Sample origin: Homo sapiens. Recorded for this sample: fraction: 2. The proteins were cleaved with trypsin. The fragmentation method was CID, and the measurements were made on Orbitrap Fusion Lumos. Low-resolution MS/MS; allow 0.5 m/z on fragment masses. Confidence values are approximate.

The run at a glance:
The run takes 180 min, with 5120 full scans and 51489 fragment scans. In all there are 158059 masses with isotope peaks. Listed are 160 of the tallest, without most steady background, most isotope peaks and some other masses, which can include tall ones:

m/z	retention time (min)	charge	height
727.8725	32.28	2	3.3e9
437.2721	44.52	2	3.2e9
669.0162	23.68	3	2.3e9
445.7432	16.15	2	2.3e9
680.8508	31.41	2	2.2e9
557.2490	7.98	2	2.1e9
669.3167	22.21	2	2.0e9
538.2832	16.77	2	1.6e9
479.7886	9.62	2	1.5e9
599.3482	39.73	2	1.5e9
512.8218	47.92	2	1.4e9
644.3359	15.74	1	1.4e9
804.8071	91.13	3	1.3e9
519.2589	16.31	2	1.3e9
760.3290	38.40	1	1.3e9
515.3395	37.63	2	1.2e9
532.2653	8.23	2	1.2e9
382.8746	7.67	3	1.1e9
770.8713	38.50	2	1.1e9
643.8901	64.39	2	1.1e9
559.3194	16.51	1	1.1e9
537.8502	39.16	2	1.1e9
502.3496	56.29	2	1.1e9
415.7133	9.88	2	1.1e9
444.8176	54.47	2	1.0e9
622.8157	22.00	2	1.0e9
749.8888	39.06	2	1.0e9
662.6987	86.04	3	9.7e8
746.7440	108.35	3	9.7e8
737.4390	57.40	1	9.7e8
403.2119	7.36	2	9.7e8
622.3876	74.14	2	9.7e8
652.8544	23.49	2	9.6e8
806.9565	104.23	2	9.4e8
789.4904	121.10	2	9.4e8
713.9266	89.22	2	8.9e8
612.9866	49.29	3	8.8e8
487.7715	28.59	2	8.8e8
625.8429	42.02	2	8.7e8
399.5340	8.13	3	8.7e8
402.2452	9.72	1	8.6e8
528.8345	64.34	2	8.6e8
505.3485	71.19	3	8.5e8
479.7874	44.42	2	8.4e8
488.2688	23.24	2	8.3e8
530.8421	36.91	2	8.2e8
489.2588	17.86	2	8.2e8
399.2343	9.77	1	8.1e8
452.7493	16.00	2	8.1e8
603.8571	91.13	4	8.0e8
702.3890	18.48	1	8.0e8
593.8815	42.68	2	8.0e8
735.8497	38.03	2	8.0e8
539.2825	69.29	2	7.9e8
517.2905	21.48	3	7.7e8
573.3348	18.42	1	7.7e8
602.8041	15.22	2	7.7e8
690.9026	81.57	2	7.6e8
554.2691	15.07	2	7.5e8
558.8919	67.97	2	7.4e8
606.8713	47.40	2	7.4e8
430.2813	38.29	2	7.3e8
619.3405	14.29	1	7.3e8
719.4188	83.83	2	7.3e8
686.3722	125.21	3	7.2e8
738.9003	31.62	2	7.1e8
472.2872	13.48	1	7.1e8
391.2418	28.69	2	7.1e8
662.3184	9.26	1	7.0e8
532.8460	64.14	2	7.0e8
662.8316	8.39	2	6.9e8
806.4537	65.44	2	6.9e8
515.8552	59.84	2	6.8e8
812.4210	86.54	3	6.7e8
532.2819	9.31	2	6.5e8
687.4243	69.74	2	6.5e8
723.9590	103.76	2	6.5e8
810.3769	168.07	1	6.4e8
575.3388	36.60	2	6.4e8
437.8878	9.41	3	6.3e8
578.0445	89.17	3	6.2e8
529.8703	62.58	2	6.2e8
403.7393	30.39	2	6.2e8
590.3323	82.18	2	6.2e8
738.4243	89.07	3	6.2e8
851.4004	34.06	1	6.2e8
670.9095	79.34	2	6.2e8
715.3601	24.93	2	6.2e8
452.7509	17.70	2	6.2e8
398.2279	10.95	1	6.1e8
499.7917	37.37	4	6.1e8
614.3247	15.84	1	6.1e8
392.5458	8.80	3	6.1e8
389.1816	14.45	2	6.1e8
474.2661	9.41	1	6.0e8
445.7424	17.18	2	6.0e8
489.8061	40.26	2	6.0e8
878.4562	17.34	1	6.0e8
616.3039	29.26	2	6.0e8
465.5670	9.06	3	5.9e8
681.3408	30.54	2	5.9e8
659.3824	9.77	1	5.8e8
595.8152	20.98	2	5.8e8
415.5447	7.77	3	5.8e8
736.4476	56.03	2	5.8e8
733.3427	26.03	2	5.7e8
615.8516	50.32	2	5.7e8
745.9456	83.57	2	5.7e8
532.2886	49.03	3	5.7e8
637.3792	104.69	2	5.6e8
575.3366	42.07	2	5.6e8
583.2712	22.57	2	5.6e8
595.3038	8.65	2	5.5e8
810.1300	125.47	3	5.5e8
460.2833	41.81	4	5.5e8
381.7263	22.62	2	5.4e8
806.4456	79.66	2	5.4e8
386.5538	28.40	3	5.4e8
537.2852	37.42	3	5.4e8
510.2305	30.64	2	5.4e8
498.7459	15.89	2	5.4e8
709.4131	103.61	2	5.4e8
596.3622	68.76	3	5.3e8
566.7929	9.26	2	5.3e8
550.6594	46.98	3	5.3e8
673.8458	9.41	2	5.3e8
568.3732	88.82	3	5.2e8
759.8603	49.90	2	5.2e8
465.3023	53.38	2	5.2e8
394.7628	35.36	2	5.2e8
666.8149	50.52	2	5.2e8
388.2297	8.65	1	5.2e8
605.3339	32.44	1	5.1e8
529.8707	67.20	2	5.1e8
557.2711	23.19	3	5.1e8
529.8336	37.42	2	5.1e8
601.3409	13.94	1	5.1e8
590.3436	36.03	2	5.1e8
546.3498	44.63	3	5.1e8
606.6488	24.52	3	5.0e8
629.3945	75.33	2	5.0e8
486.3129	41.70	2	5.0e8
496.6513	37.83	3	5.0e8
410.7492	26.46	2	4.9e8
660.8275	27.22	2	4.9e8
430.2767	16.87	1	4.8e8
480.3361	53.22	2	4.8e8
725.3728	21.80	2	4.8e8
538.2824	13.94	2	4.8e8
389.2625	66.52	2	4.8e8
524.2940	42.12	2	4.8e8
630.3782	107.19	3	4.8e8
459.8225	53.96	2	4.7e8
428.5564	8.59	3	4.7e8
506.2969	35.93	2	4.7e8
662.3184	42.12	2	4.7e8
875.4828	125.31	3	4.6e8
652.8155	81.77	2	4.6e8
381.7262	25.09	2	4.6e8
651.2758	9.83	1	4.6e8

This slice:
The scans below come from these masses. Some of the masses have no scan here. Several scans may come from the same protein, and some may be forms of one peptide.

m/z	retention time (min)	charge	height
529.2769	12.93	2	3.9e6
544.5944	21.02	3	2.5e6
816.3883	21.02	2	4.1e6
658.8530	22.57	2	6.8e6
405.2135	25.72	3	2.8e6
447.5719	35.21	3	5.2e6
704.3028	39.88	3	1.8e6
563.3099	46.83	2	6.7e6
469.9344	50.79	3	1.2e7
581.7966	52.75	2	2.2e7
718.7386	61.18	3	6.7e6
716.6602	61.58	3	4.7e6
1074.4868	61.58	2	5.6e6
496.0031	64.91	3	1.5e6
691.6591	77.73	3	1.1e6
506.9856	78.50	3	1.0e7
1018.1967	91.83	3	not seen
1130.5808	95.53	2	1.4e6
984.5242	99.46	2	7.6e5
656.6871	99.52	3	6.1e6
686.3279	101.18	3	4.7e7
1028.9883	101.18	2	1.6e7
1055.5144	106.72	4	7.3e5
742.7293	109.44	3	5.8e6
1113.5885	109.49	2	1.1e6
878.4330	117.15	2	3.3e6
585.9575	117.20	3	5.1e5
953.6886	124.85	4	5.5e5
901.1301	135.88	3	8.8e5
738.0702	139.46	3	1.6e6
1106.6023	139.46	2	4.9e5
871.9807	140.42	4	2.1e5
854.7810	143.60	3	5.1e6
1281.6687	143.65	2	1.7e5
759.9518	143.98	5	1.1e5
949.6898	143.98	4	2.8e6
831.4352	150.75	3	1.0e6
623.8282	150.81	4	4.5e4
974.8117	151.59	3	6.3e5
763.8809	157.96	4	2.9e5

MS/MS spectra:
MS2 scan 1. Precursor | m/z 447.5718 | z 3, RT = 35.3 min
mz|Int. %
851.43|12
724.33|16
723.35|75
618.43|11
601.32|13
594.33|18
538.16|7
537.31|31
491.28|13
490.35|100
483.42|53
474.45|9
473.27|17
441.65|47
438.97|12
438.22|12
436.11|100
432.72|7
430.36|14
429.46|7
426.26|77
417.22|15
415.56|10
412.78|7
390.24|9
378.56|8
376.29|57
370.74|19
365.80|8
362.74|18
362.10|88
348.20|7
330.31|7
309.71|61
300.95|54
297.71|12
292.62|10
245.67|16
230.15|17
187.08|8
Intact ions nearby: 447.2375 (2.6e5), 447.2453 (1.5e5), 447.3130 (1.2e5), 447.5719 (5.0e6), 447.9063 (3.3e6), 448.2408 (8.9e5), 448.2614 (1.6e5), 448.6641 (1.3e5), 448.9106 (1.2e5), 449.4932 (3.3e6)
Ions assigned: 245.67 [y2²⁺], 297.71 [b3²⁺], 309.71 [y3²⁺], 362.10 [b4²⁺ or a1], 376.29 [y1], 390.24 [b1], 417.22 [b5-H2O²⁺], 426.26 [b5²⁺], 441.65 [p-H2O³⁺], 473.27 [y2-NH3], 483.42 [b6²⁺], 490.35 [y2], 491.28 [y2 M+1], 537.31 [b2], 538.16 [b2 M+1], 594.33 [b3], 601.32 [y3-NH3], 618.43 [y3], 723.35 [b4], 724.33 [b4 M+1], 851.43 [b5]
Possible identities: {"(+229.16)-C(+57.02)FGEQNK(+229.16)": "99%"}
From: Aminoacyl tRNA synthase complex-interacting multifunctional protein 2 (AIMP2, Q13155)

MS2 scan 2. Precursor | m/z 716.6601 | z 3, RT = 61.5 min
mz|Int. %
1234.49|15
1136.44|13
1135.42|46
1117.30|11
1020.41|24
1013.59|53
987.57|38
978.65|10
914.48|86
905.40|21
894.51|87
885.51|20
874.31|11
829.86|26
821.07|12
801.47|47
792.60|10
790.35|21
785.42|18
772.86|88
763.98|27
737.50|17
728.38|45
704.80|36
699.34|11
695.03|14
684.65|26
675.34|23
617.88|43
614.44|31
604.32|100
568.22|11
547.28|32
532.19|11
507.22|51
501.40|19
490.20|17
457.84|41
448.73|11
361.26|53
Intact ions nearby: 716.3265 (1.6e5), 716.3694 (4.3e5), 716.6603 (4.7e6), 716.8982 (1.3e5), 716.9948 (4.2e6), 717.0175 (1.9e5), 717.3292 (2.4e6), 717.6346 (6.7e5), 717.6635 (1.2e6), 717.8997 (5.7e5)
Ions assigned: 361.26 [y2], 490.20 [y3], 501.40 [b3], 547.28 [y4], 568.22 [y10²⁺], 604.32 [y5], 614.44 [b4], 617.88 [y11²⁺], 675.34 [y6], 728.38 [b5], 737.50 [b12²⁺], 763.98 [b13-H2O²⁺], 772.86 [b13²⁺], 785.42 [b6], 790.35 [y7], 792.60 [b14-H2O²⁺], 801.47 [b14²⁺], 821.07 [b15-H2O²⁺], 829.86 [b15²⁺], 885.51 [b16-H2O²⁺], 894.51 [b16²⁺], 905.40 [y8], 914.48 [b7], 978.65 [b17-H2O²⁺], 987.57 [b17²⁺], 1013.59 [b8], 1020.41 [y9], 1135.42 [y10], 1136.44 [y10 M+1], 1234.49 [y11]
Possible identities: {"(+229.16)-AAEINGEVDDDDAGGEWR": "99%"}
From: Unconventional myosin-XVIIIa (MYO18A, Q92614)

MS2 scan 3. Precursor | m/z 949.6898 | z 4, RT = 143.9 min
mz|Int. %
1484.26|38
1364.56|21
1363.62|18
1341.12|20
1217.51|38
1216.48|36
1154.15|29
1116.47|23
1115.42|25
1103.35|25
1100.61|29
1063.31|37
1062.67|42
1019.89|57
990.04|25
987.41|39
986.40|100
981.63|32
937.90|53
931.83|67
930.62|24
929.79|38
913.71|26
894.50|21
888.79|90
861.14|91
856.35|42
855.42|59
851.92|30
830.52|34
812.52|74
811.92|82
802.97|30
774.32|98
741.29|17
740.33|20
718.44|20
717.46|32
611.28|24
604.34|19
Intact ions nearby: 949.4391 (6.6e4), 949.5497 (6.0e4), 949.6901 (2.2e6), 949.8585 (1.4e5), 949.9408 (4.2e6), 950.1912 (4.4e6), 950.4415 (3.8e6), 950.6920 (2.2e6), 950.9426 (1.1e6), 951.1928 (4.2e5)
Ions assigned: 604.34 [b3], 611.28 [y4], 717.46 [b4], 740.33 [y5], 774.32 [b18³⁺], 811.92 [b19³⁺], 812.52 [b5-H2O], 830.52 [b5], 855.42 [y6], 861.14 [b20³⁺ or b13²⁺], 894.50 [b21³⁺], 913.71 [y14²⁺], 929.79 [b14²⁺], 986.40 [y7], 987.41 [y7 M+1], 1062.67 [b25³⁺], 1100.61 [b8-NH3], 1103.35 [b17²⁺ or y17²⁺], 1115.42 [y8], 1216.48 [y9], 1217.51 [b19²⁺], 1341.12 [b21²⁺], 1363.62 [y10]
Possible identities: {"(+229.16)-VQFILGTEDDDEEHIPHDLFTEMDELC(+57.02)YR": "99%"}
From: Isoform 6 of Sodium bicarbonate cotransporter 3 (SLC4A7, Q9Y6M7-6) (or a close relative)

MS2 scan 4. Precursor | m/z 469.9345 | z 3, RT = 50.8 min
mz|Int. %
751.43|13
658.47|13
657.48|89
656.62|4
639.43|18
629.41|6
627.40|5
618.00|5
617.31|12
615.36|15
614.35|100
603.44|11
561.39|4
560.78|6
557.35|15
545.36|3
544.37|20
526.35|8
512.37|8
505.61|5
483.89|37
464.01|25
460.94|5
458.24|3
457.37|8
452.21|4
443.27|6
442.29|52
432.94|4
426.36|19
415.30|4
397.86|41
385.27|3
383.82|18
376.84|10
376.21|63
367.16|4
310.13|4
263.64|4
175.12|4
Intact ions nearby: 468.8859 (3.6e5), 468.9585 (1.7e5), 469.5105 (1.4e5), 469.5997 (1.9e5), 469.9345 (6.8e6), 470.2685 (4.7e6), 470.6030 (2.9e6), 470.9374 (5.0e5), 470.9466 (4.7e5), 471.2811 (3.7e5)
Ions assigned: 175.12 [y1], 376.21 [y7²⁺], 385.27 [y3], 397.86 [b5²⁺], 426.36 [b6²⁺], 432.94 [y8²⁺], 442.29 [y4], 443.27 [y4 M+1], 457.37 [b2], 458.24 [b2 M+1], 464.01 [p-H2O³⁺], 483.89 [b7²⁺], 512.37 [b8²⁺], 526.35 [b3-H2O], 544.37 [b3], 545.36 [b3 M+1], 557.35 [y5], 560.78 [b9²⁺], 614.35 [y6], 615.36 [y6 M+1], 617.31 [b10²⁺], 629.41 [a4], 639.43 [b4-H2O], 657.48 [b4], 658.47 [b4 M+1], 751.43 [y7]
Possible identities: {"(+229.16)-NISLHGDGPLR": "99%"}
From: Proline-, glutamic acid- and leucine-rich protein 1 (PELP1, Q8IZL8)

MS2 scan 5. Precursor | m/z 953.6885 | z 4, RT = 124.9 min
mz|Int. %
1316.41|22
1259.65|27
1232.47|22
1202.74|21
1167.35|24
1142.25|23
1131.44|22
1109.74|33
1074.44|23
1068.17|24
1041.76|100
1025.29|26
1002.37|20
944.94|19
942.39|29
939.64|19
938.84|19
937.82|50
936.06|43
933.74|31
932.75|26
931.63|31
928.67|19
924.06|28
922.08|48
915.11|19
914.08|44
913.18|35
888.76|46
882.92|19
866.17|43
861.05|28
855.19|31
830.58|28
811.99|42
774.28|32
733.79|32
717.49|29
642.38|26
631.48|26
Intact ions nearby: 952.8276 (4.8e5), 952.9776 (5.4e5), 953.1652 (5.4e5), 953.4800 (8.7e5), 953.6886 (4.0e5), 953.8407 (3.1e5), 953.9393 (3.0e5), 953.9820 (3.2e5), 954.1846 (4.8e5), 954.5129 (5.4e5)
Compared with scan 3, this peptide measures about 15.99 Da heavier. Recurring here: that scan's b4, b5, b18³⁺, b19³⁺ and y6. Moved by the same mass, divided by the ion's charge: that scan's b25³⁺ to 1068.17, y7 to 1002.37, y8 to 1131.44, y9 to 1232.47.
Ions assigned: 717.49 [b4], 774.28 [b18³⁺], 811.99 [b19³⁺], 830.58 [b5], 855.19 [y6], 937.82 [b22³⁺], 942.39 [y22³⁺], 1002.37 [y7], 1068.17 [b25³⁺], 1131.44 [y8], 1232.47 [y9]
Possible identities: {"(+229.16)-VQFILGTEDDDEEHIPHDLFTEM(+15.99)DELC(+57.02)YR": "90%"}
From: Isoform 6 of Sodium bicarbonate cotransporter 3 (SLC4A7, Q9Y6M7-6) (or a close relative)

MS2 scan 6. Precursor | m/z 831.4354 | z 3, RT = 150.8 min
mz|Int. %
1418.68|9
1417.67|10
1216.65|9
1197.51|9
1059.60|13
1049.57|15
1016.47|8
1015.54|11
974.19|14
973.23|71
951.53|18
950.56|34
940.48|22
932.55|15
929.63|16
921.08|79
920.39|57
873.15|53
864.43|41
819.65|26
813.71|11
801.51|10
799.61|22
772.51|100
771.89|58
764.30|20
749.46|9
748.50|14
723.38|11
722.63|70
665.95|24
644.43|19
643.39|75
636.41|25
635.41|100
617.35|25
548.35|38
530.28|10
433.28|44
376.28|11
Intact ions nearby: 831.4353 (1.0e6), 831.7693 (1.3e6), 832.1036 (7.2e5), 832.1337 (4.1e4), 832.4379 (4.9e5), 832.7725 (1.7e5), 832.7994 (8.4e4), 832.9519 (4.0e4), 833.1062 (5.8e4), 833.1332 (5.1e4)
Ions assigned: 376.28 [y1], 433.28 [y2], 530.28 [y3-H2O], 548.35 [y3], 617.35 [y4-H2O], 635.41 [y4], 636.41 [y4 M+1], 643.39 [b4], 644.43 [b4 M+1], 665.95 [b10²⁺], 722.63 [b11²⁺], 748.50 [y5], 771.89 [b12²⁺], 873.15 [b14²⁺], 929.63 [b15²⁺], 932.55 [y7-H2O], 940.48 [b7], 950.56 [y7], 951.53 [y7 M+1], 973.23 [b16²⁺], 1049.57 [y8]
Possible identities: {"(+229.16)-QADVPAEFQDLVDSLSDGK(+229.16)": "99%"}
From: Vacuolar protein sorting-associated protein 54 (VPS54, Q9P1Q0)

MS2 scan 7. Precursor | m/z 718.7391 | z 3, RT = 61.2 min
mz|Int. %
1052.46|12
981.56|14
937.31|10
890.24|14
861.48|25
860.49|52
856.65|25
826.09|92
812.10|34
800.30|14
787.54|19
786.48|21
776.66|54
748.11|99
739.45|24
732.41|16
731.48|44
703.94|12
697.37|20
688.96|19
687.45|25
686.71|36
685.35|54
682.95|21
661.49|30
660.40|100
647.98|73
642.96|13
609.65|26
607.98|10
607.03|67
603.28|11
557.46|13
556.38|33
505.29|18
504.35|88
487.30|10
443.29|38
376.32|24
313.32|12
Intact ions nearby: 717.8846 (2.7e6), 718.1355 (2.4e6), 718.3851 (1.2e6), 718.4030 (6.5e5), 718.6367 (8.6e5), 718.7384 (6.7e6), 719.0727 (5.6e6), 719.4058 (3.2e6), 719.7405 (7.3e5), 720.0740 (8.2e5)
Ions assigned: 376.32 [y1], 443.29 [b2], 487.30 [y2-NH3], 504.35 [y2], 505.29 [y2 M+1], 556.38 [b3], 557.46 [b3 M+1], 603.28 [y3], 609.65 [y7²⁺], 647.98 [b7²⁺], 660.40 [y4], 661.49 [y4 M+1], 685.35 [b4 or y8²⁺], 731.48 [y5], 732.41 [y5 M+1], 748.11 [b9²⁺], 776.66 [b10²⁺], 786.48 [b5], 800.30 [y10²⁺], 826.09 [b11²⁺], 856.65 [y11²⁺], 860.49 [y6], 861.48 [y6 M+1], 890.24 [b12²⁺], 937.31 [b6]
Possible identities: {"(+229.16)-NVIETC(+47.98)K(+229.16)EAGVQK(+229.16)": "90%"}
From: Sterol-4-alpha-carboxylate 3-dehydrogenase, decarboxylating (NSDHL, Q15738)

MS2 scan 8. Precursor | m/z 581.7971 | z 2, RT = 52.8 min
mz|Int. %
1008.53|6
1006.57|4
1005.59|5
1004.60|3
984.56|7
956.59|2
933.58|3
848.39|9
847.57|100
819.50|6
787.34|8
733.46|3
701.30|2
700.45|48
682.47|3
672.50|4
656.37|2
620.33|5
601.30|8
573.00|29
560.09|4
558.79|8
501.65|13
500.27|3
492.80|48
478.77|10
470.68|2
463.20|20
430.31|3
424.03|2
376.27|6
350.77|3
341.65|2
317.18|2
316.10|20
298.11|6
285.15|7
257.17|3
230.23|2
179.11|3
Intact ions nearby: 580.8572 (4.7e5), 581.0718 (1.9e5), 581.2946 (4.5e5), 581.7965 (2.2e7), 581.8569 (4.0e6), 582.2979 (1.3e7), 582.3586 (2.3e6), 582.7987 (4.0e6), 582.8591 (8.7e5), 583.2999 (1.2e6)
Ions assigned: 179.11 [y1], 298.11 [y2-H2O], 316.10 [y2], 463.20 [y3], 492.80 [b7²⁺], 500.27 [b3], 573.00 [p-H2O²⁺], 601.30 [b4], 672.50 [a5], 682.47 [b5-H2O], 700.45 [b5], 701.30 [b5 M+1], 819.50 [a6], 847.57 [b6], 848.39 [b6 M+1], 956.59 [a7], 984.56 [b7]
Possible identities: {"(+229.16)-GVNTVFHC(+57.02)": "99%"}
From: Sterol-4-alpha-carboxylate 3-dehydrogenase, decarboxylating (NSDHL, Q15738)

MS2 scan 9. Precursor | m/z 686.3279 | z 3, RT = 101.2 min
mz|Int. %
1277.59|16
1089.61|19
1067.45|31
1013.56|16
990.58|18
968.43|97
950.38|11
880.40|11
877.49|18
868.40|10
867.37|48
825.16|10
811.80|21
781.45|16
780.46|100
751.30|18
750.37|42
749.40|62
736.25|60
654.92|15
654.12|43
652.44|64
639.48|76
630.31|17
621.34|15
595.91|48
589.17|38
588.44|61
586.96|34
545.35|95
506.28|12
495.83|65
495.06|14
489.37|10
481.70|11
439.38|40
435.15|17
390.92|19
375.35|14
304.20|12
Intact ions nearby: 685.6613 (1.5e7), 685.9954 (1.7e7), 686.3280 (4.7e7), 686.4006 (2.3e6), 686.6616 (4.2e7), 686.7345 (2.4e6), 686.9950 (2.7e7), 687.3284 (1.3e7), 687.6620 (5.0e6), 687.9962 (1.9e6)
Ions assigned: 304.20 [y2], 390.92 [b5²⁺], 435.15 [y3], 439.38 [b6²⁺], 489.37 [b3], 495.83 [b7²⁺], 506.28 [y4], 545.35 [b8²⁺], 586.96 [b9-H2O²⁺], 595.91 [b9²⁺], 621.34 [y5], 630.31 [y11-H2O²⁺], 639.48 [y11²⁺], 652.44 [b4 or b10-H2O²⁺], 736.25 [y6], 780.46 [b5], 781.45 [b5 M+1], 811.80 [b13²⁺], 867.37 [y7], 868.40 [y7 M+1], 877.49 [b6], 950.38 [y8-H2O], 968.43 [y8], 990.58 [b7], 1067.45 [y9], 1089.61 [b8], 1277.59 [y11]
Possible identities: {"(+229.16)-AMGYQPLVTMDDAMER": "99%"}
From: Sterol-4-alpha-carboxylate 3-dehydrogenase, decarboxylating (NSDHL, Q15738)

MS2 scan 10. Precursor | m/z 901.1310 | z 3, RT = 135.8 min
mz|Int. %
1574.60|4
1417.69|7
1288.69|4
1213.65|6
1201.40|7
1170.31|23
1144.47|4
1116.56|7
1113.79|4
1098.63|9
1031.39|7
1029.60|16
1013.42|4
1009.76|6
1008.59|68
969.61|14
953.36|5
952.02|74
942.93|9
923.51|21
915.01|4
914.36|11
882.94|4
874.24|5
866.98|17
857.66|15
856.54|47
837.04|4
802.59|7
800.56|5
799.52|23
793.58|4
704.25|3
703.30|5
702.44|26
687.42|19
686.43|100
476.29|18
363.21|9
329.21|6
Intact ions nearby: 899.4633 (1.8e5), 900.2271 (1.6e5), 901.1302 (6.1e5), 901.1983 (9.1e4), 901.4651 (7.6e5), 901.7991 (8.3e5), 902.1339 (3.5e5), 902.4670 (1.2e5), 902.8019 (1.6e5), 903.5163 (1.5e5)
Ions assigned: 329.21 [b1], 363.21 [y3], 476.29 [y4 or b2], 686.43 [y6], 687.42 [y6 M+1], 702.44 [b4], 703.30 [b4 M+1], 799.52 [y7], 800.56 [y7 M+1], 802.59 [b13²⁺], 837.04 [y16²⁺], 856.54 [y8], 857.66 [y8 M+1], 866.98 [b14²⁺], 914.36 [b15-H2O²⁺], 923.51 [b15²⁺], 942.93 [b16-H2O²⁺ or y18-H2O²⁺], 952.02 [y18²⁺ or b16²⁺], 969.61 [y9], 1008.59 [b17²⁺], 1029.60 [b7], 1098.63 [y10], 1116.56 [b8], 1170.31 [b20²⁺], 1213.65 [b21²⁺], 1288.69 [b10], 1417.69 [b11]
Possible identities: {"(+229.16)-VFPEPTESGDEGEELGLPLLSTR": "99%"}
From: Telomerase Cajal body protein 1 (WRAP53, Q9BUR4)

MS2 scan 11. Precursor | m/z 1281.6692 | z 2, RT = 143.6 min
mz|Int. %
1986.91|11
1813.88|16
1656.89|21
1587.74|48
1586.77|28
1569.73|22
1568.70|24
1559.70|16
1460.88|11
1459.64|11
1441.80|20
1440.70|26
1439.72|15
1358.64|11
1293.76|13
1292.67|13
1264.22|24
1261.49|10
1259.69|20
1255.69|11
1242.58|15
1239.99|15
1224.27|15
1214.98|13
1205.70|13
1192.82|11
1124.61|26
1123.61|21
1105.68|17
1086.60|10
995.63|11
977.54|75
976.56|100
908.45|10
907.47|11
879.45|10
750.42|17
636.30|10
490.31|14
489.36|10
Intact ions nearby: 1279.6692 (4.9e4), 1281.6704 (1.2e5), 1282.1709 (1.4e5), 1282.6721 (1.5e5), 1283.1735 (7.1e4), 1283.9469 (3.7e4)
Ions assigned: 489.36 [y2], 490.31 [b2], 636.30 [y3], 750.42 [y4], 879.45 [y5], 907.47 [b6], 976.56 [y6], 977.54 [y6 M+1], 1086.60 [y7-H2O], 1105.68 [b8-H2O], 1123.61 [b8], 1205.70 [y8], 1242.58 [a9], 1292.67 [y9], 1439.72 [y10], 1440.70 [b11-H2O], 1441.80 [b11-H2O M+1], 1568.70 [y11 or b12-H2O], 1586.77 [b12]
Possible identities: {"(+229.16)-FLSGSWSEFSTQPENFLK(+229.16)": "99%"}
From: Telomerase Cajal body protein 1 (WRAP53, Q9BUR4)

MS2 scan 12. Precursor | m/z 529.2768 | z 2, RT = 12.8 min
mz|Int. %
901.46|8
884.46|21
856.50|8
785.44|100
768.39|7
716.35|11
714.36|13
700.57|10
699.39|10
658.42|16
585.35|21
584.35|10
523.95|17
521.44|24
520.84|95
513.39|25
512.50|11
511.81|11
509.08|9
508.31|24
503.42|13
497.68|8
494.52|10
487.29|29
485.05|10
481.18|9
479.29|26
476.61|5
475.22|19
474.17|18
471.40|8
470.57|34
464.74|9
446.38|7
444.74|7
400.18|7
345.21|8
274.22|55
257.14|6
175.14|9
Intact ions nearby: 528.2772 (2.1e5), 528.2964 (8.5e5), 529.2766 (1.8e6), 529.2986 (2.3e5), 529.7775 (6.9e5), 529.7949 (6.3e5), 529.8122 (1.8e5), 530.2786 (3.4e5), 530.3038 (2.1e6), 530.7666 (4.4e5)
Ions assigned: 175.14 [y1], 345.21 [b1], 400.18 [y4], 446.38 [a2], 474.17 [b2], 487.29 [y5], 584.35 [y6], 658.42 [b4]
Possible identities: {"(+229.16)-DEPSGPAR": "98%"}
From: Ral GTPase-activating protein subunit alpha-1 (RALGAPA1, Q6GYQ0)

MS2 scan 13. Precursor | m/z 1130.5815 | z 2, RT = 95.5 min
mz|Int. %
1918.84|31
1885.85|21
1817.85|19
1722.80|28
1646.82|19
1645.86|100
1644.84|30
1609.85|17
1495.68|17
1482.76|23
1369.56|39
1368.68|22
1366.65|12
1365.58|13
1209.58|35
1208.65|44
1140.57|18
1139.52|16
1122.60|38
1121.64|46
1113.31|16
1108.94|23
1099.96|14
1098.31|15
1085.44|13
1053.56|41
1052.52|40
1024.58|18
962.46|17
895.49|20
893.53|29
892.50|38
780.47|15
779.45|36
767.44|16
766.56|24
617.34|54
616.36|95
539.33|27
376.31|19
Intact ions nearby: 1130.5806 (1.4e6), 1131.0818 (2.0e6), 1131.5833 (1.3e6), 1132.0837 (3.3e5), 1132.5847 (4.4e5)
Ions assigned: 376.31 [y1], 539.33 [y2], 616.36 [b4], 766.56 [y4], 779.45 [b5], 780.47 [b5 M+1], 892.50 [b6], 895.49 [y5], 1024.58 [y6], 1052.52 [b7], 1139.52 [b8], 1208.65 [y8], 1209.58 [y8 M+1], 1365.58 [b10], 1366.65 [b10 M+1], 1368.68 [y9], 1644.84 [y11]
Possible identities: {"(+229.16)-ITGDYLC(+57.02)SPEENIYK(+229.16)": "99%"}
From: Protein unc-119 homolog A (UNC119, Q13432)

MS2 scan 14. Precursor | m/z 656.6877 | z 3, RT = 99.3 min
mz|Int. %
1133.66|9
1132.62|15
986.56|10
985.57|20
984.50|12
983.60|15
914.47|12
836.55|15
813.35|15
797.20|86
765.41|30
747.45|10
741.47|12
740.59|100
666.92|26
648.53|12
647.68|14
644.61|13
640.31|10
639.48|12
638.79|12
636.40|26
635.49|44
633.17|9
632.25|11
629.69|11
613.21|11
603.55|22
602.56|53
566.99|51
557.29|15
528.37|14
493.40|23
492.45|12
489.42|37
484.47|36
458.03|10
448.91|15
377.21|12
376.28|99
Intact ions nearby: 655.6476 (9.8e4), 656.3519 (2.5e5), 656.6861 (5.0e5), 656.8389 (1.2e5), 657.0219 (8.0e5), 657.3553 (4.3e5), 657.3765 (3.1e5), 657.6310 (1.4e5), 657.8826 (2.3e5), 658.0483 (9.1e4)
Ions assigned: 376.28 [y1], 377.21 [y1 M+1], 448.91 [b7-H2O²⁺], 458.03 [b7²⁺], 484.47 [b8-H2O²⁺], 489.42 [y2], 492.45 [y6²⁺], 493.40 [b8²⁺], 566.99 [b9²⁺], 602.56 [b10²⁺], 636.40 [y3], 666.92 [b11²⁺], 740.59 [b12²⁺], 747.45 [y4-H2O], 765.41 [y4], 797.20 [b13²⁺], 813.35 [b6], 836.55 [y5], 914.47 [b7], 983.60 [y6], 985.57 [b8], 986.56 [b8 M+1], 1132.62 [b9], 1133.66 [b9 M+1]
Possible identities: {"(+229.16)-SNDPVATAFAEM(+15.99)LK(+229.16)": "99%"}
From: Tropomodulin-3 (TMOD3, Q9NYL9)

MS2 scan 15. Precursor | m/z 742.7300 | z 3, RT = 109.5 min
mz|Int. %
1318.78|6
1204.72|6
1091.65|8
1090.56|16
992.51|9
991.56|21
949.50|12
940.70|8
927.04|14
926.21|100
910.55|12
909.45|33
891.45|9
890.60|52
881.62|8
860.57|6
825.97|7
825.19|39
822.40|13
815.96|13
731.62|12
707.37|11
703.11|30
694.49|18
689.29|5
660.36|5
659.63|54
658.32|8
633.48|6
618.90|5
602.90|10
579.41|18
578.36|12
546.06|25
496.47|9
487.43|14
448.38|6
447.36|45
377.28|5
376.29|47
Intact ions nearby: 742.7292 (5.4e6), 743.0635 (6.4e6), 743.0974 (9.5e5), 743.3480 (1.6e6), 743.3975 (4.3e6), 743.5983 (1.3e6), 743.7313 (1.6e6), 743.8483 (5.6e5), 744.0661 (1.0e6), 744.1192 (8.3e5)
Ions assigned: 376.29 [y1], 377.28 [y1 M+1], 447.36 [y2], 448.38 [y2 M+1], 496.47 [b7²⁺], 546.06 [b8²⁺], 578.36 [y3], 579.41 [b3], 602.90 [b9²⁺], 659.63 [b10²⁺], 703.11 [b11²⁺], 707.37 [y4], 822.40 [y5], 825.19 [b13²⁺], 860.57 [b6-H2O], 881.62 [b14-H2O²⁺], 890.60 [b14²⁺], 909.45 [y6], 910.55 [y6 M+1], 926.21 [b15²⁺], 991.56 [b7], 992.51 [b7 M+1], 1090.56 [b8], 1091.65 [b8 M+1], 1204.72 [b9]
Possible identities: {"(+229.16)-YSVDPSIVNISDEMAK(+229.16)": "99%"}
From: Isoform 6 of Sodium bicarbonate cotransporter 3 (SLC4A7, Q9Y6M7-6) (or a close relative)

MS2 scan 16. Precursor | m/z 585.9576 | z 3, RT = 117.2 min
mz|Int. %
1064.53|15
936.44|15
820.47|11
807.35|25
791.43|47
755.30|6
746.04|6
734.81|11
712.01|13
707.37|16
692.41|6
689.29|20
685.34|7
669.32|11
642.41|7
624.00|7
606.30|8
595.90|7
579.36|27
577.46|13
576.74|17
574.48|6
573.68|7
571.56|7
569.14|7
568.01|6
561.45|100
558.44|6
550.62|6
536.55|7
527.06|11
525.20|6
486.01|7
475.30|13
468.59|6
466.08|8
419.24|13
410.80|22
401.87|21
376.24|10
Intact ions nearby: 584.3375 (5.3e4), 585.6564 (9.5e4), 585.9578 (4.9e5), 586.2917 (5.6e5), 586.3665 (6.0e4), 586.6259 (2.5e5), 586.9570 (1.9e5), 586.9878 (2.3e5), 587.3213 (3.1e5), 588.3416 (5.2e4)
Ions assigned: 401.87 [b6-H2O²⁺], 410.80 [b6²⁺], 419.24 [y3], 468.59 [y7²⁺], 475.30 [b7²⁺], 525.20 [y8²⁺], 579.36 [y4], 606.30 [b4], 689.29 [b5-H2O], 692.41 [y5], 707.37 [b5], 734.81 [b11²⁺], 791.43 [b12²⁺], 807.35 [y6], 820.47 [b6], 936.44 [y7], 1064.53 [b8]
Possible identities: {"(+229.16)-DGGFTLEDIC(+57.02)MLR": "99%"}
From: Phosphatidylinositol-3,5-bisphosphate 3-phosphatase MTMR14 (MTMR14, Q8NCE2)

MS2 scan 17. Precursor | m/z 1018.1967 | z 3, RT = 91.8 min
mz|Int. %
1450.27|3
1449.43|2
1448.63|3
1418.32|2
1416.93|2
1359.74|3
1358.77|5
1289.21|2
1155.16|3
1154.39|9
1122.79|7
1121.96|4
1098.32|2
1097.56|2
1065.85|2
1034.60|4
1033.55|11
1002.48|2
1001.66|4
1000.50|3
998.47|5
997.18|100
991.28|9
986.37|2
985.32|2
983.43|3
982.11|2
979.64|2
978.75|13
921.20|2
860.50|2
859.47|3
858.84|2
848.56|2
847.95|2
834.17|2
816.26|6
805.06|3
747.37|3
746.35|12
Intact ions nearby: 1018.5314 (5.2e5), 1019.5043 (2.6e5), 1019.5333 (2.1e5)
Ions assigned: 746.35 [b5], 747.37 [b5 M+1], 859.47 [b6], 1001.66 [b14-H2O²⁺], 1033.55 [y6], 1034.60 [y6 M+1], 1154.39 [y15²⁺], 1358.77 [y9], 1359.74 [y9 M+1]
Possible identities: {"(+229.16)-NGTEDLPYAM(+15.99)K(+229.16)PIDYYTETK(+229.16)": "90%"}
From: Sterol-4-alpha-carboxylate 3-dehydrogenase, decarboxylating (NSDHL, Q15738)

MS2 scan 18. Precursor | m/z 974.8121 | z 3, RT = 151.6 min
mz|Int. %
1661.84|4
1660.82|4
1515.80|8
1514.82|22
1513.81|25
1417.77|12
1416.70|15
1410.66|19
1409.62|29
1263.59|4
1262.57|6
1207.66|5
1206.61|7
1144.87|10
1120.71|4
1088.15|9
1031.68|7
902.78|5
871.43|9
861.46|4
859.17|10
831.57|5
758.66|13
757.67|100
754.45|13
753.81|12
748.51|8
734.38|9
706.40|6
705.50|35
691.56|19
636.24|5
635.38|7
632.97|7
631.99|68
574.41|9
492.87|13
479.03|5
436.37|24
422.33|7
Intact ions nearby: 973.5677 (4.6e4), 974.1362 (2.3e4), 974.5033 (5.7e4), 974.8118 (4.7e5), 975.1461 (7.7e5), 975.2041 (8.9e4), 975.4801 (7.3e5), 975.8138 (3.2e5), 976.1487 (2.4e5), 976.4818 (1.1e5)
Ions assigned: 436.37 [b5²⁺], 492.87 [b6²⁺], 574.41 [b7²⁺], 631.99 [b8²⁺], 635.38 [y5], 705.50 [b9²⁺], 734.38 [b4], 748.51 [y6], 753.81 [b10²⁺], 757.67 [y13²⁺], 859.17 [b12²⁺], 861.46 [y7], 871.43 [b5], 902.78 [b13²⁺], 1031.68 [b15²⁺], 1088.15 [b16²⁺], 1144.87 [b17²⁺], 1206.61 [y10], 1207.66 [y10 M+1], 1262.57 [b8], 1263.59 [b8 M+1], 1409.62 [b9], 1410.66 [b9 M+1], 1416.70 [y12], 1417.77 [y12 M+1], 1513.81 [y13], 1514.82 [y13 M+1], 1660.82 [y14], 1661.84 [y14 M+1]
Possible identities: {"(+229.16)-NTC(+57.02)EHIYDFPPLSEELISEMIR": "99%"}
From: Protein unc-119 homolog A (UNC119, Q13432)

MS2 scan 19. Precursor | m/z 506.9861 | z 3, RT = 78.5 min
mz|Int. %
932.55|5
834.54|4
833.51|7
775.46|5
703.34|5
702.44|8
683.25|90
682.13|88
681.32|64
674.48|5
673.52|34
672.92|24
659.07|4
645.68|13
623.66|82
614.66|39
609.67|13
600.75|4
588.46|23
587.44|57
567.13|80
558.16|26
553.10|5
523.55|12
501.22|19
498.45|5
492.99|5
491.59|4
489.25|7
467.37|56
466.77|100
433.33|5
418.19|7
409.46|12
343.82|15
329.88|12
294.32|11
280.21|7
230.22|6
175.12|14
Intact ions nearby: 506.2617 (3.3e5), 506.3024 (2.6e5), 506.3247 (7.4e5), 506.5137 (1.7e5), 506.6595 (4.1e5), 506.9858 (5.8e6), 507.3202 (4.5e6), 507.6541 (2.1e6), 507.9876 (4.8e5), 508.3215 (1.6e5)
Ions assigned: 175.12 [y1], 294.32 [y5²⁺ or b1²⁺], 343.82 [b2²⁺], 409.46 [b3²⁺], 466.77 [y8²⁺ or b4²⁺], 501.22 [p-H2O³⁺], 523.55 [b5²⁺], 558.16 [b6-H2O²⁺ or b6-NH3²⁺], 567.13 [b6²⁺], 587.44 [y5 or b1], 623.66 [b7²⁺], 672.92 [b8²⁺], 702.44 [y6], 703.34 [y6 M+1], 833.51 [y7], 834.54 [y7 M+1]
Possible identities: {"(+229.16)-K(+229.16)VMDLSIVR": "99%"}
From: Nuclear factor NF-kappa-B p100 subunit (NFKB2, Q00653)

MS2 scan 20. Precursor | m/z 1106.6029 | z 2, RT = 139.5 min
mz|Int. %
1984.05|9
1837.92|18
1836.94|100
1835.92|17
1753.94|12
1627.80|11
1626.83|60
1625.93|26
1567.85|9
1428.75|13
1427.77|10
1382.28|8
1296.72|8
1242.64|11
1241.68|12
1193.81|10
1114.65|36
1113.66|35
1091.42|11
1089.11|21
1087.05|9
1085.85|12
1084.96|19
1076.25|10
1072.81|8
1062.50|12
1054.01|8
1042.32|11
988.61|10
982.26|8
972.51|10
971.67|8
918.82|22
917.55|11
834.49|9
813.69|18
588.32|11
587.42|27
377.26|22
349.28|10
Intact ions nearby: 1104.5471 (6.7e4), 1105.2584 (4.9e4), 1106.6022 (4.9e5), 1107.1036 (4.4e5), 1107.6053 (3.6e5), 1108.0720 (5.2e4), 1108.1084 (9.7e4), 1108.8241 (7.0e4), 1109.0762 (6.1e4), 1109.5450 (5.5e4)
Ions assigned: 349.28 [a1], 377.26 [b1], 587.42 [b3], 588.32 [b3 M+1], 813.69 [y15²⁺], 917.55 [y9], 918.82 [y17²⁺], 971.67 [b6], 1113.66 [y11], 1241.68 [y12], 1242.64 [y12 M+1], 1427.77 [y13], 1625.93 [y15], 1835.92 [y17]
Possible identities: {"(+229.16)-FPLPTWQPVTAVGEGLDR": "90%"}
From: Adenine nucleotide translocase lysine N-methyltransferase (ANTKMT, Q9BQD7)

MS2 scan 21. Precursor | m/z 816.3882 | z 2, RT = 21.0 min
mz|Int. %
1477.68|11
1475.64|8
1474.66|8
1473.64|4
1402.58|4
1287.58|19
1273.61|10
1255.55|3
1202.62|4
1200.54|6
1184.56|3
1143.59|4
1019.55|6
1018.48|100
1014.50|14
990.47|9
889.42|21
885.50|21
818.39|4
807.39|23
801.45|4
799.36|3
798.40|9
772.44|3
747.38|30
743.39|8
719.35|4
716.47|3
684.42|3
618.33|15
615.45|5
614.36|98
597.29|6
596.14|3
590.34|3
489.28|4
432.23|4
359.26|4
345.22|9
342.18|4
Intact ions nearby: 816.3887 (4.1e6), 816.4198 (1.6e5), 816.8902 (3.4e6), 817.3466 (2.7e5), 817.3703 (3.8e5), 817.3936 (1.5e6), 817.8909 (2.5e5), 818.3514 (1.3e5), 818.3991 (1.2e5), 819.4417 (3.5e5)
Ions assigned: 342.18 [y3-NH3], 345.22 [b1], 359.26 [y3], 432.23 [b2], 489.28 [b3], 590.34 [a4], 597.29 [y6-NH3], 614.36 [y6], 615.45 [y6 M+1], 618.33 [b4], 719.35 [a5], 743.39 [y7], 747.38 [b5], 801.45 [b6-NH3], 807.39 [p-H2O²⁺], 818.39 [b6], 885.50 [y9], 889.42 [b7], 990.47 [a8], 1014.50 [y10], 1018.48 [b8], 1019.55 [b8 M+1], 1143.59 [y11], 1184.56 [b10-H2O], 1200.54 [y12], 1202.62 [b10], 1255.55 [b11-H2O], 1273.61 [b11], 1287.58 [y13]
Possible identities: {"(+229.16)-DSGEEAAEPSAPSR": "99%"}
From: Nuclear factor NF-kappa-B p100 subunit (NFKB2, Q00653)

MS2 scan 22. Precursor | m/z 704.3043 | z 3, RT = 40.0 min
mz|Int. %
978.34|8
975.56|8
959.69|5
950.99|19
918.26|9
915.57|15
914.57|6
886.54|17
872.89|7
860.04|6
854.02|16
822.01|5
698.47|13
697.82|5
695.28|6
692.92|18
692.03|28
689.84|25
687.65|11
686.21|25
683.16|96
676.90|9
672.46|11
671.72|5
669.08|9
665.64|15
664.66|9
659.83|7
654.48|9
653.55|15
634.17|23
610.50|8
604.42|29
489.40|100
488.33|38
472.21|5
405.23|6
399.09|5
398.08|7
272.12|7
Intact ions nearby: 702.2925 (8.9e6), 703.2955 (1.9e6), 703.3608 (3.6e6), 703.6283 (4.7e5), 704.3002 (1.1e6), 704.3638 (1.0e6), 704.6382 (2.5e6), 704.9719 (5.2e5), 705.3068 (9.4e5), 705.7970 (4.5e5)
Ions assigned: none
Possible identities: unassigned

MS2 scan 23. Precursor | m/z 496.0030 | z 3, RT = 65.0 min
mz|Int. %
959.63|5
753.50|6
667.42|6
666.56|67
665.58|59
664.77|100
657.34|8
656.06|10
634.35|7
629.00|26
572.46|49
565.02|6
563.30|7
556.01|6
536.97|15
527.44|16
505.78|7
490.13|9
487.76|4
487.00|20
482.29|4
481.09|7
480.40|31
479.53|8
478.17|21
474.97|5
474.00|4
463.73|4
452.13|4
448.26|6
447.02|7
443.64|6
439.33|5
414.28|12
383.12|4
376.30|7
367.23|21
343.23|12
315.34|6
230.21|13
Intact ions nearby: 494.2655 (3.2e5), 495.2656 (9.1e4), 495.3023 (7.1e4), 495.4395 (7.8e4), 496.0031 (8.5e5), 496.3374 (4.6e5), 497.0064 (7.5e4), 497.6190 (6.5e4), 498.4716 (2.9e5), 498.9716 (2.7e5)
Ions assigned: 315.34 [a1], 343.23 [b1], 367.23 [y2²⁺], 376.30 [y1], 414.28 [b2], 480.40 [y4²⁺], 490.13 [p-H2O³⁺], 527.44 [b3], 536.97 [y5²⁺], 556.01 [b6²⁺], 572.46 [y6²⁺], 753.50 [b5], 959.63 [y4]
Possible identities: {"(+229.16)-IALPEK(+229.16)K(+229.16)": "99%"}
From: Vacuolar protein sorting-associated protein 54 (VPS54, Q9P1Q0)

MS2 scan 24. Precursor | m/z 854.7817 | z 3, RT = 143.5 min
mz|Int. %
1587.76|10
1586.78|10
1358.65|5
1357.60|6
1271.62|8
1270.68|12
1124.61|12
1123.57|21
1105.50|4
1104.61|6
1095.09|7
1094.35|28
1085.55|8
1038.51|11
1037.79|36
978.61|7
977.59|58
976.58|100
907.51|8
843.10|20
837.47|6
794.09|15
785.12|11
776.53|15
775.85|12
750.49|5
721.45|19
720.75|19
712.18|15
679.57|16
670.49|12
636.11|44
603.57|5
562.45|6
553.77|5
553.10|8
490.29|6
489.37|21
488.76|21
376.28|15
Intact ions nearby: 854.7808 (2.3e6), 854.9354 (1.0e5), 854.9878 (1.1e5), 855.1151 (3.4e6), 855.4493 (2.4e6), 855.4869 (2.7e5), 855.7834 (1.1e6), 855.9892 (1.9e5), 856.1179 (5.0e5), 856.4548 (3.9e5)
Same neutral mass as scan 11, at another charge and at about the same time. The peaks in common include scan 11's b6, b8, b12, y2, y4 and y6.
Ions assigned: 376.28 [y1], 488.76 [y6²⁺], 489.37 [y2], 553.10 [y7²⁺], 562.45 [b8²⁺], 603.57 [y8²⁺], 636.11 [b9²⁺], 670.49 [b10-H2O²⁺], 679.57 [b10²⁺], 720.75 [y10²⁺ or b11-H2O²⁺], 721.45 [b5], 750.49 [y4], 775.85 [y11-H2O²⁺], 785.12 [y11²⁺ or b12-H2O²⁺], 794.09 [b12²⁺], 907.51 [b6], 976.58 [y6], 977.59 [y6 M+1], 1037.79 [b16²⁺], 1094.35 [b17²⁺], 1104.61 [y7], 1123.57 [b8], 1124.61 [b8 M+1], 1270.68 [b9], 1271.62 [b9 M+1], 1357.60 [b10], 1358.65 [b10 M+1], 1586.78 [b12], 1587.76 [b12 M+1]
Possible identities: {"(+229.16)-FLSGSWSEFSTQPENFLK(+229.16)": "99%"}
From: Telomerase Cajal body protein 1 (WRAP53, Q9BUR4)

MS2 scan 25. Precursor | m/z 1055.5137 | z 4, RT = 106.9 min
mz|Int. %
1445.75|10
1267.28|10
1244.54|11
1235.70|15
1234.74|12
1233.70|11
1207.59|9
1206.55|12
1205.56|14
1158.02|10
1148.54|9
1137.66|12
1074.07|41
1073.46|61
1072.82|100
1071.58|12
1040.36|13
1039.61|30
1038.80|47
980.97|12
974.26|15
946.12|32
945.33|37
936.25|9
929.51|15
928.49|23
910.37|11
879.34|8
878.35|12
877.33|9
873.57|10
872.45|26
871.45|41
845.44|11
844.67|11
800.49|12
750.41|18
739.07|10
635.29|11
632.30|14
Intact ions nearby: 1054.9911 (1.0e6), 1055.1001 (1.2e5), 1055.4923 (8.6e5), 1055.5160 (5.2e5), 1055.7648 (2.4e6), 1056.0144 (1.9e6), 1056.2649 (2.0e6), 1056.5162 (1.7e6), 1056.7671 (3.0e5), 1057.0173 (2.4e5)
Ions assigned: 632.30 [b4], 635.29 [y4], 739.07 [b13²⁺], 750.41 [y5], 800.49 [b6], 871.45 [b7], 872.45 [b7 M+1], 910.37 [b8-H2O], 928.49 [b8], 929.51 [b8 M+1], 945.33 [y15²⁺], 1038.80 [b18²⁺], 1072.82 [y18²⁺], 1205.56 [b22-H2O²⁺]
Possible identities: {"(+229.16)-EGESPAAGPPPQELVEEEPSAPPTLLEEETEDGSDK(+229.16)": "90%"}
From: Proline-, glutamic acid- and leucine-rich protein 1 (PELP1, Q8IZL8)

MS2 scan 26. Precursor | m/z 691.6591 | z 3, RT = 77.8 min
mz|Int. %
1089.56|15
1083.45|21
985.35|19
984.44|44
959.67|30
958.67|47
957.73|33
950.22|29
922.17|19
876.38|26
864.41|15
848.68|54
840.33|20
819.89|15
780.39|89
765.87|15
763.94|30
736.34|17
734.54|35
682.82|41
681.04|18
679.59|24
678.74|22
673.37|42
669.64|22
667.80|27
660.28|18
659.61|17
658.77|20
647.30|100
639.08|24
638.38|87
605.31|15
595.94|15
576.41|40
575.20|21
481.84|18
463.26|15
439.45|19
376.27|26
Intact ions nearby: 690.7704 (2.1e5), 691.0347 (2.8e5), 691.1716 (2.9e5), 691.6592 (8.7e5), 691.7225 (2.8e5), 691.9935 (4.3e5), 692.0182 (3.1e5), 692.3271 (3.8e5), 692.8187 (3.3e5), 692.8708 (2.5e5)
Relative to scan 9, this peptide measures about 15.99 Da heavier. The peaks in common include that scan's b5, b8, b9²⁺ and y6. Shifted by that mass, divided by the ion's charge: scan 9's b13²⁺ to 819.89, y8 to 984.44, y9 to 1083.45, y11²⁺ to 647.30.
Ions assigned: 595.94 [b9²⁺], 647.30 [y11²⁺], 669.64 [b10²⁺], 736.34 [y6], 780.39 [b5], 819.89 [b13²⁺], 876.38 [b14-H2O²⁺], 950.22 [b15²⁺], 984.44 [y8], 985.35 [y8 M+1], 1083.45 [y9], 1089.56 [b8]
Possible identities: {"(+229.16)-AMGYQPLVTM(+15.99)DDAMER": "90%"}
From: Sterol-4-alpha-carboxylate 3-dehydrogenase, decarboxylating (NSDHL, Q15738)

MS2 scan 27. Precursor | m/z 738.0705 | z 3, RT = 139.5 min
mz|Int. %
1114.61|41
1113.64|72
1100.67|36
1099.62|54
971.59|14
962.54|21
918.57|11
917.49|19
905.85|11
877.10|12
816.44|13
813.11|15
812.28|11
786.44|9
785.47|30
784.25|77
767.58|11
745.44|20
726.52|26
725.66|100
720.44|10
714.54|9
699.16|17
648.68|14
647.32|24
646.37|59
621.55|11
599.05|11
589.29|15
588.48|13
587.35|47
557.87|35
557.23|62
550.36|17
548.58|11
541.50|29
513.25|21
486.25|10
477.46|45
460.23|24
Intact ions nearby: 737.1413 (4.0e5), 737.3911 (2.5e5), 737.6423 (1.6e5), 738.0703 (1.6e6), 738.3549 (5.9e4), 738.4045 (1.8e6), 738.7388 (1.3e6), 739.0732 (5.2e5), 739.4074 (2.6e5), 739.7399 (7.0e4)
The same neutral mass as scan 20, in a different charge state and at about the same time. Shared peaks include scan 20's b3, b6, y9 and y11.
Ions assigned: 460.23 [y4], 557.23 [y11²⁺], 587.35 [b3], 588.48 [b3 M+1], 589.29 [y5], 621.55 [y12²⁺], 646.37 [y6], 647.32 [y6 M+1], 648.68 [b9²⁺], 699.16 [b10²⁺], 714.54 [y13²⁺], 725.66 [b11-H2O²⁺], 745.44 [y7], 784.25 [b12²⁺], 816.44 [y8], 877.10 [b14²⁺], 917.49 [y9], 971.59 [b6], 1099.62 [b7], 1100.67 [b7 M+1], 1113.64 [y11], 1114.61 [y11 M+1]
Possible identities: {"(+229.16)-FPLPTWQPVTAVGEGLDR": "99%"}
From: Adenine nucleotide translocase lysine N-methyltransferase (ANTKMT, Q9BQD7)

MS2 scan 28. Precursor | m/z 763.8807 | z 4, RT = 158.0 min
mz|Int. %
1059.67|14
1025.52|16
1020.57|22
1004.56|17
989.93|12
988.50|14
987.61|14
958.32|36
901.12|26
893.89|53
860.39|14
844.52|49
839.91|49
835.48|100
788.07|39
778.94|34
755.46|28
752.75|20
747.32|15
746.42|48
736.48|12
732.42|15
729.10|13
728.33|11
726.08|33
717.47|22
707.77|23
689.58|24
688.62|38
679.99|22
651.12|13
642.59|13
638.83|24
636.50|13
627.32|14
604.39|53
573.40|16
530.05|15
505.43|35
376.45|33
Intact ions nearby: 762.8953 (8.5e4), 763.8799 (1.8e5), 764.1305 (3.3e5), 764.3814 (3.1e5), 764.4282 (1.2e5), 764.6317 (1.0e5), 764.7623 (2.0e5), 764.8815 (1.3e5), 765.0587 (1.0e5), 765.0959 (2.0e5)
Ions assigned: 717.47 [b5], 732.42 [y6], 839.91 [y15²⁺], 860.39 [y7], 989.93 [b16²⁺], 1004.56 [y9], 1059.67 [b18-H2O²⁺]
Possible identities: {"(+229.16)-ASTLDEIADMVLDNM(+15.99)IASGQLDESIR": "55%", "(+229.16)-ASTLDEIADM(+15.99)VLDNMIASGQLDESIR": "5%"}
From: Isoform 6 of Sodium bicarbonate cotransporter 3 (SLC4A7, Q9Y6M7-6) (or a close relative), if the peptide is right

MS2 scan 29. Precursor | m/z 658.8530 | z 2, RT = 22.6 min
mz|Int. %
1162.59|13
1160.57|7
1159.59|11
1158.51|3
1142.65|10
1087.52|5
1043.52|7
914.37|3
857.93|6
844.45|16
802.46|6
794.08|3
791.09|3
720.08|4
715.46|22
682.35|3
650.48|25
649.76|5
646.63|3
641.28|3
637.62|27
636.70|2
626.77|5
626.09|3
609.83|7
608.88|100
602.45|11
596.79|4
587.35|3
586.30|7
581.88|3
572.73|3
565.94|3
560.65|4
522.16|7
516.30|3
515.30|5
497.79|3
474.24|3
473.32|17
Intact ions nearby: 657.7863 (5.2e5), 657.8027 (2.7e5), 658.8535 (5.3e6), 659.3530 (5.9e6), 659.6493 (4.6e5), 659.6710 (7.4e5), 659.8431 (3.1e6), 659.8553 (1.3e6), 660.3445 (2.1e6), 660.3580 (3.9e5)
Ions assigned: 473.32 [y4], 474.24 [b2], 586.30 [y5], 587.35 [y5 M+1], 602.45 [b3], 715.46 [y6], 844.45 [b5], 1043.52 [b7], 1142.65 [b8]
Possible identities: {"(+229.16)-EDQELAQVR": "90%"}
From: Isoform 4 of A-kinase anchor protein 9 (AKAP9, Q99996-4)

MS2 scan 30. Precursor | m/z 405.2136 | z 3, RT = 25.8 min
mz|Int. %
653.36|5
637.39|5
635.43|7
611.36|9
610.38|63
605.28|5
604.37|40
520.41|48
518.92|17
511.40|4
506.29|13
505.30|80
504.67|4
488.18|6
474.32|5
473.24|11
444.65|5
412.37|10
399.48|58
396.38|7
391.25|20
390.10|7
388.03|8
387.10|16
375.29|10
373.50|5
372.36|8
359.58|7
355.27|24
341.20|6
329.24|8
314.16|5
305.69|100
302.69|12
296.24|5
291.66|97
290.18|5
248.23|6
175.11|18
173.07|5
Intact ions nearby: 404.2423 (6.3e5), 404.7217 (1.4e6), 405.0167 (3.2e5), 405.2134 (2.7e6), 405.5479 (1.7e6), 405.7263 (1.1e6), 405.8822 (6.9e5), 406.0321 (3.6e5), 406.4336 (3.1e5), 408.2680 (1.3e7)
Ions assigned: 175.11 [y1], 290.18 [y2], 302.69 [y5²⁺], 305.69 [b3²⁺], 355.27 [b4²⁺], 391.25 [y3], 399.48 [p-H2O³⁺], 412.37 [b5²⁺], 473.24 [b2], 505.30 [y4], 506.29 [y4 M+1], 520.41 [b7²⁺], 604.37 [y5], 605.28 [y5 M+1], 610.38 [b3], 611.36 [b3 M+1]
Possible identities: {"(+229.16)-WGHVNTDR": "99%"}
From: Corepressor interacting with RBPJ 1 (CIR1, Q86X95)

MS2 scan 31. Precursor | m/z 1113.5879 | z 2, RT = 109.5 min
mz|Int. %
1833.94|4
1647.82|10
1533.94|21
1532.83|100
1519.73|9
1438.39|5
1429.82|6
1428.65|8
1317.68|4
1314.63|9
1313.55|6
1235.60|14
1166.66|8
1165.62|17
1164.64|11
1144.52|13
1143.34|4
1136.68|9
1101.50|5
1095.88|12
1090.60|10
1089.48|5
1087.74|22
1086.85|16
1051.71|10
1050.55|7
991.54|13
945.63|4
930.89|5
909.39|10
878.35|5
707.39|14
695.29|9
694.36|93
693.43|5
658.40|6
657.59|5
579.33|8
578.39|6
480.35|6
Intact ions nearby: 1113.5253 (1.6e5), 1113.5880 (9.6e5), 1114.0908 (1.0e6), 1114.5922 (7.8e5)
Same neutral mass as scan 15, at another charge and at about the same time. Recurring here: that scan's b3, b7, b8, y3, y4 and y6.
Ions assigned: 480.35 [b2], 578.39 [y3], 579.33 [b3], 694.36 [b4], 695.29 [b4 M+1], 707.39 [y4], 878.35 [b6], 909.39 [y6], 991.54 [b7], 1090.60 [b8], 1136.68 [y8], 1235.60 [y9], 1317.68 [b10], 1519.73 [b12], 1532.83 [y12], 1533.94 [y12 M+1], 1647.82 [y13]
Possible identities: {"(+229.16)-YSVDPSIVNISDEMAK(+229.16)": "99%"}
From: Isoform 6 of Sodium bicarbonate cotransporter 3 (SLC4A7, Q9Y6M7-6) (or a close relative)

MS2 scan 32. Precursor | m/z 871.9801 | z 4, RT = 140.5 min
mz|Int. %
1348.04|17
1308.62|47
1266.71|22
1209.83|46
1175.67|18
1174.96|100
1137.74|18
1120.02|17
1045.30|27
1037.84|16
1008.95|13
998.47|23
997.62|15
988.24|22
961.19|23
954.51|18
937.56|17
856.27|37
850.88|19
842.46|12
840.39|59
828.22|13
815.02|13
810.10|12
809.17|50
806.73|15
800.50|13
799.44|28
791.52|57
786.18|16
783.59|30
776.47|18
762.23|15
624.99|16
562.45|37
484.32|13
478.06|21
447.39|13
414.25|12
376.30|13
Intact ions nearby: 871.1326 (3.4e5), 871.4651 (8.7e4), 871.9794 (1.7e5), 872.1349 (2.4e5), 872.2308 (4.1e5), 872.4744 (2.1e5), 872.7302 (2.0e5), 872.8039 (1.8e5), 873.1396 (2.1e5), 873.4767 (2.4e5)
Ions assigned: 414.25 [b2], 478.06 [y8²⁺], 783.59 [y20³⁺], 791.52 [y7], 799.44 [b6], 800.50 [b6 M+1], 840.39 [y22³⁺], 842.46 [a7], 954.51 [y8], 1137.74 [b10], 1174.96 [y20²⁺], 1209.83 [b21²⁺], 1308.62 [y23²⁺], 1348.04 [b23²⁺]
Possible identities: {"(+229.16)-ALLQSGAPAVPQLLHM(+15.99)PDFEGLYPVHLAVR": "90%"}
From: Nuclear factor NF-kappa-B p100 subunit (NFKB2, Q00653)

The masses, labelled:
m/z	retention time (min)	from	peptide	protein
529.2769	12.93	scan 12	(+229.16)-DEPSGPAR	RALGAPA1
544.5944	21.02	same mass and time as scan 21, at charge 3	(+229.16)-DSGEEAAEPSAPSR	NFKB2
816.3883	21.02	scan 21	(+229.16)-DSGEEAAEPSAPSR	NFKB2
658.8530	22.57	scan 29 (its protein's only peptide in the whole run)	(+229.16)-EDQELAQVR	AKAP9 (rests on one peptide)
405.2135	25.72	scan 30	(+229.16)-WGHVNTDR	CIR1
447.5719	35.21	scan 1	(+229.16)-C(+57.02)FGEQNK(+229.16)	AIMP2
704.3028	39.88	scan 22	no label	-
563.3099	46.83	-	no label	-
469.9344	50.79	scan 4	(+229.16)-NISLHGDGPLR	PELP1
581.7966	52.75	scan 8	(+229.16)-GVNTVFHC(+57.02)	NSDHL
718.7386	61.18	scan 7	(+229.16)-NVIETC(+47.98)K(+229.16)EAGVQK(+229.16)	NSDHL
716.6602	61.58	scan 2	(+229.16)-AAEINGEVDDDDAGGEWR	MYO18A
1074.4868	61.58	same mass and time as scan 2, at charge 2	(+229.16)-AAEINGEVDDDDAGGEWR	MYO18A
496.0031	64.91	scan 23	(+229.16)-IALPEK(+229.16)K(+229.16)	VPS54
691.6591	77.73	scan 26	(+229.16)-AMGYQPLVTM(+15.99)DDAMER	NSDHL
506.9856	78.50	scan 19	(+229.16)-K(+229.16)VMDLSIVR	NFKB2
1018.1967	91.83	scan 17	(+229.16)-NGTEDLPYAM(+15.99)K(+229.16)PIDYYTETK(+229.16)	NSDHL
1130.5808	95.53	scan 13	(+229.16)-ITGDYLC(+57.02)SPEENIYK(+229.16)	UNC119
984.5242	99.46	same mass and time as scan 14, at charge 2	(+229.16)-SNDPVATAFAEM(+15.99)LK(+229.16)	TMOD3
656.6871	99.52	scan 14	(+229.16)-SNDPVATAFAEM(+15.99)LK(+229.16)	TMOD3
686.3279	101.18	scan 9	(+229.16)-AMGYQPLVTMDDAMER	NSDHL
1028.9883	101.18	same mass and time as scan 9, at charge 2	(+229.16)-AMGYQPLVTMDDAMER	NSDHL
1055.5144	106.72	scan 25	(+229.16)-EGESPAAGPPPQELVEEEPSAPPTLLEEETEDGSDK(+229.16)	PELP1
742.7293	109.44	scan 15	(+229.16)-YSVDPSIVNISDEMAK(+229.16)	SLC4A7 (or a close relative)
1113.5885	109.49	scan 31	(+229.16)-YSVDPSIVNISDEMAK(+229.16)	SLC4A7 (or a close relative)
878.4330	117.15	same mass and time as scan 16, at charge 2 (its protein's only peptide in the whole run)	(+229.16)-DGGFTLEDIC(+57.02)MLR	MTMR14 (rests on one peptide)
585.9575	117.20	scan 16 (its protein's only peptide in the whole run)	(+229.16)-DGGFTLEDIC(+57.02)MLR	MTMR14 (rests on one peptide)
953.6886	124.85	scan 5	(+229.16)-VQFILGTEDDDEEHIPHDLFTEM(+15.99)DELC(+57.02)YR	SLC4A7 (or a close relative)
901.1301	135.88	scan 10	(+229.16)-VFPEPTESGDEGEELGLPLLSTR	WRAP53
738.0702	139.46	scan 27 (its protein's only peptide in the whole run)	(+229.16)-FPLPTWQPVTAVGEGLDR	ANTKMT (rests on one peptide)
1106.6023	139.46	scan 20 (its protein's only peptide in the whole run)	(+229.16)-FPLPTWQPVTAVGEGLDR	ANTKMT (rests on one peptide)
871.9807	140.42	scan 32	(+229.16)-ALLQSGAPAVPQLLHM(+15.99)PDFEGLYPVHLAVR	NFKB2
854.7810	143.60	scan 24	(+229.16)-FLSGSWSEFSTQPENFLK(+229.16)	WRAP53
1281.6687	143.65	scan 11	(+229.16)-FLSGSWSEFSTQPENFLK(+229.16)	WRAP53
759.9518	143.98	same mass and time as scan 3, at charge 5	(+229.16)-VQFILGTEDDDEEHIPHDLFTEMDELC(+57.02)YR	SLC4A7 (or a close relative)
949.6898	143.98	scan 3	(+229.16)-VQFILGTEDDDEEHIPHDLFTEMDELC(+57.02)YR	SLC4A7 (or a close relative)
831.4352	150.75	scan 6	(+229.16)-QADVPAEFQDLVDSLSDGK(+229.16)	VPS54
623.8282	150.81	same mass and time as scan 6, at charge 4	(+229.16)-QADVPAEFQDLVDSLSDGK(+229.16)	VPS54
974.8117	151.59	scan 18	(+229.16)-NTC(+57.02)EHIYDFPPLSEELISEMIR	UNC119
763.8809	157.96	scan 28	(+229.16)-ASTLDEIADMVLDNM(+15.99)IASGQLDESIR (uncertain)	SLC4A7 (or a close relative), if the peptide is right

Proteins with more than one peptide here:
- Scans 3, 5, 15 and 31: 2 peptides of Isoform 6 of Sodium bicarbonate cotransporter 3 (SLC4A7, Q9Y6M7-6). These scans cover residues 99-127 and 1068-1083 of its 1131 residues. Each could also come from a close relative. Scan 28 may belong here too.
- Scans 4 and 25: 2 peptides of Proline-, glutamic acid- and leucine-rich protein 1 (PELP1, Q8IZL8). These scans cover residues 355-365 and 1040-1075 of its 1130 residues.
- Scans 6 and 23: 2 peptides of Vacuolar protein sorting-associated protein 54 (VPS54, Q9P1Q0). These scans cover residues 694-719 of its 977 residues.
- Scans 7, 8, 9, 17 and 26: 4 peptides of Sterol-4-alpha-carboxylate 3-dehydrogenase, decarboxylating (NSDHL, Q15738). These scans cover residues 97-104, 127-139, 157-176 and 346-361 of its 373 residues.
- Scans 10, 11 and 24: 2 peptides of Telomerase Cajal body protein 1 (WRAP53, Q9BUR4). These scans cover residues 156-173 and 484-506 of its 548 residues.
- Scans 13 and 18: 2 peptides of Protein unc-119 homolog A (UNC119, Q13432). These scans cover residues 71-85 and 188-209 of its 240 residues.
- Scans 19, 21 and 32: 3 peptides of Nuclear factor NF-kappa-B p100 subunit (NFKB2, Q00653). These scans cover residues 183-191, 415-428 and 580-609 of its 900 residues.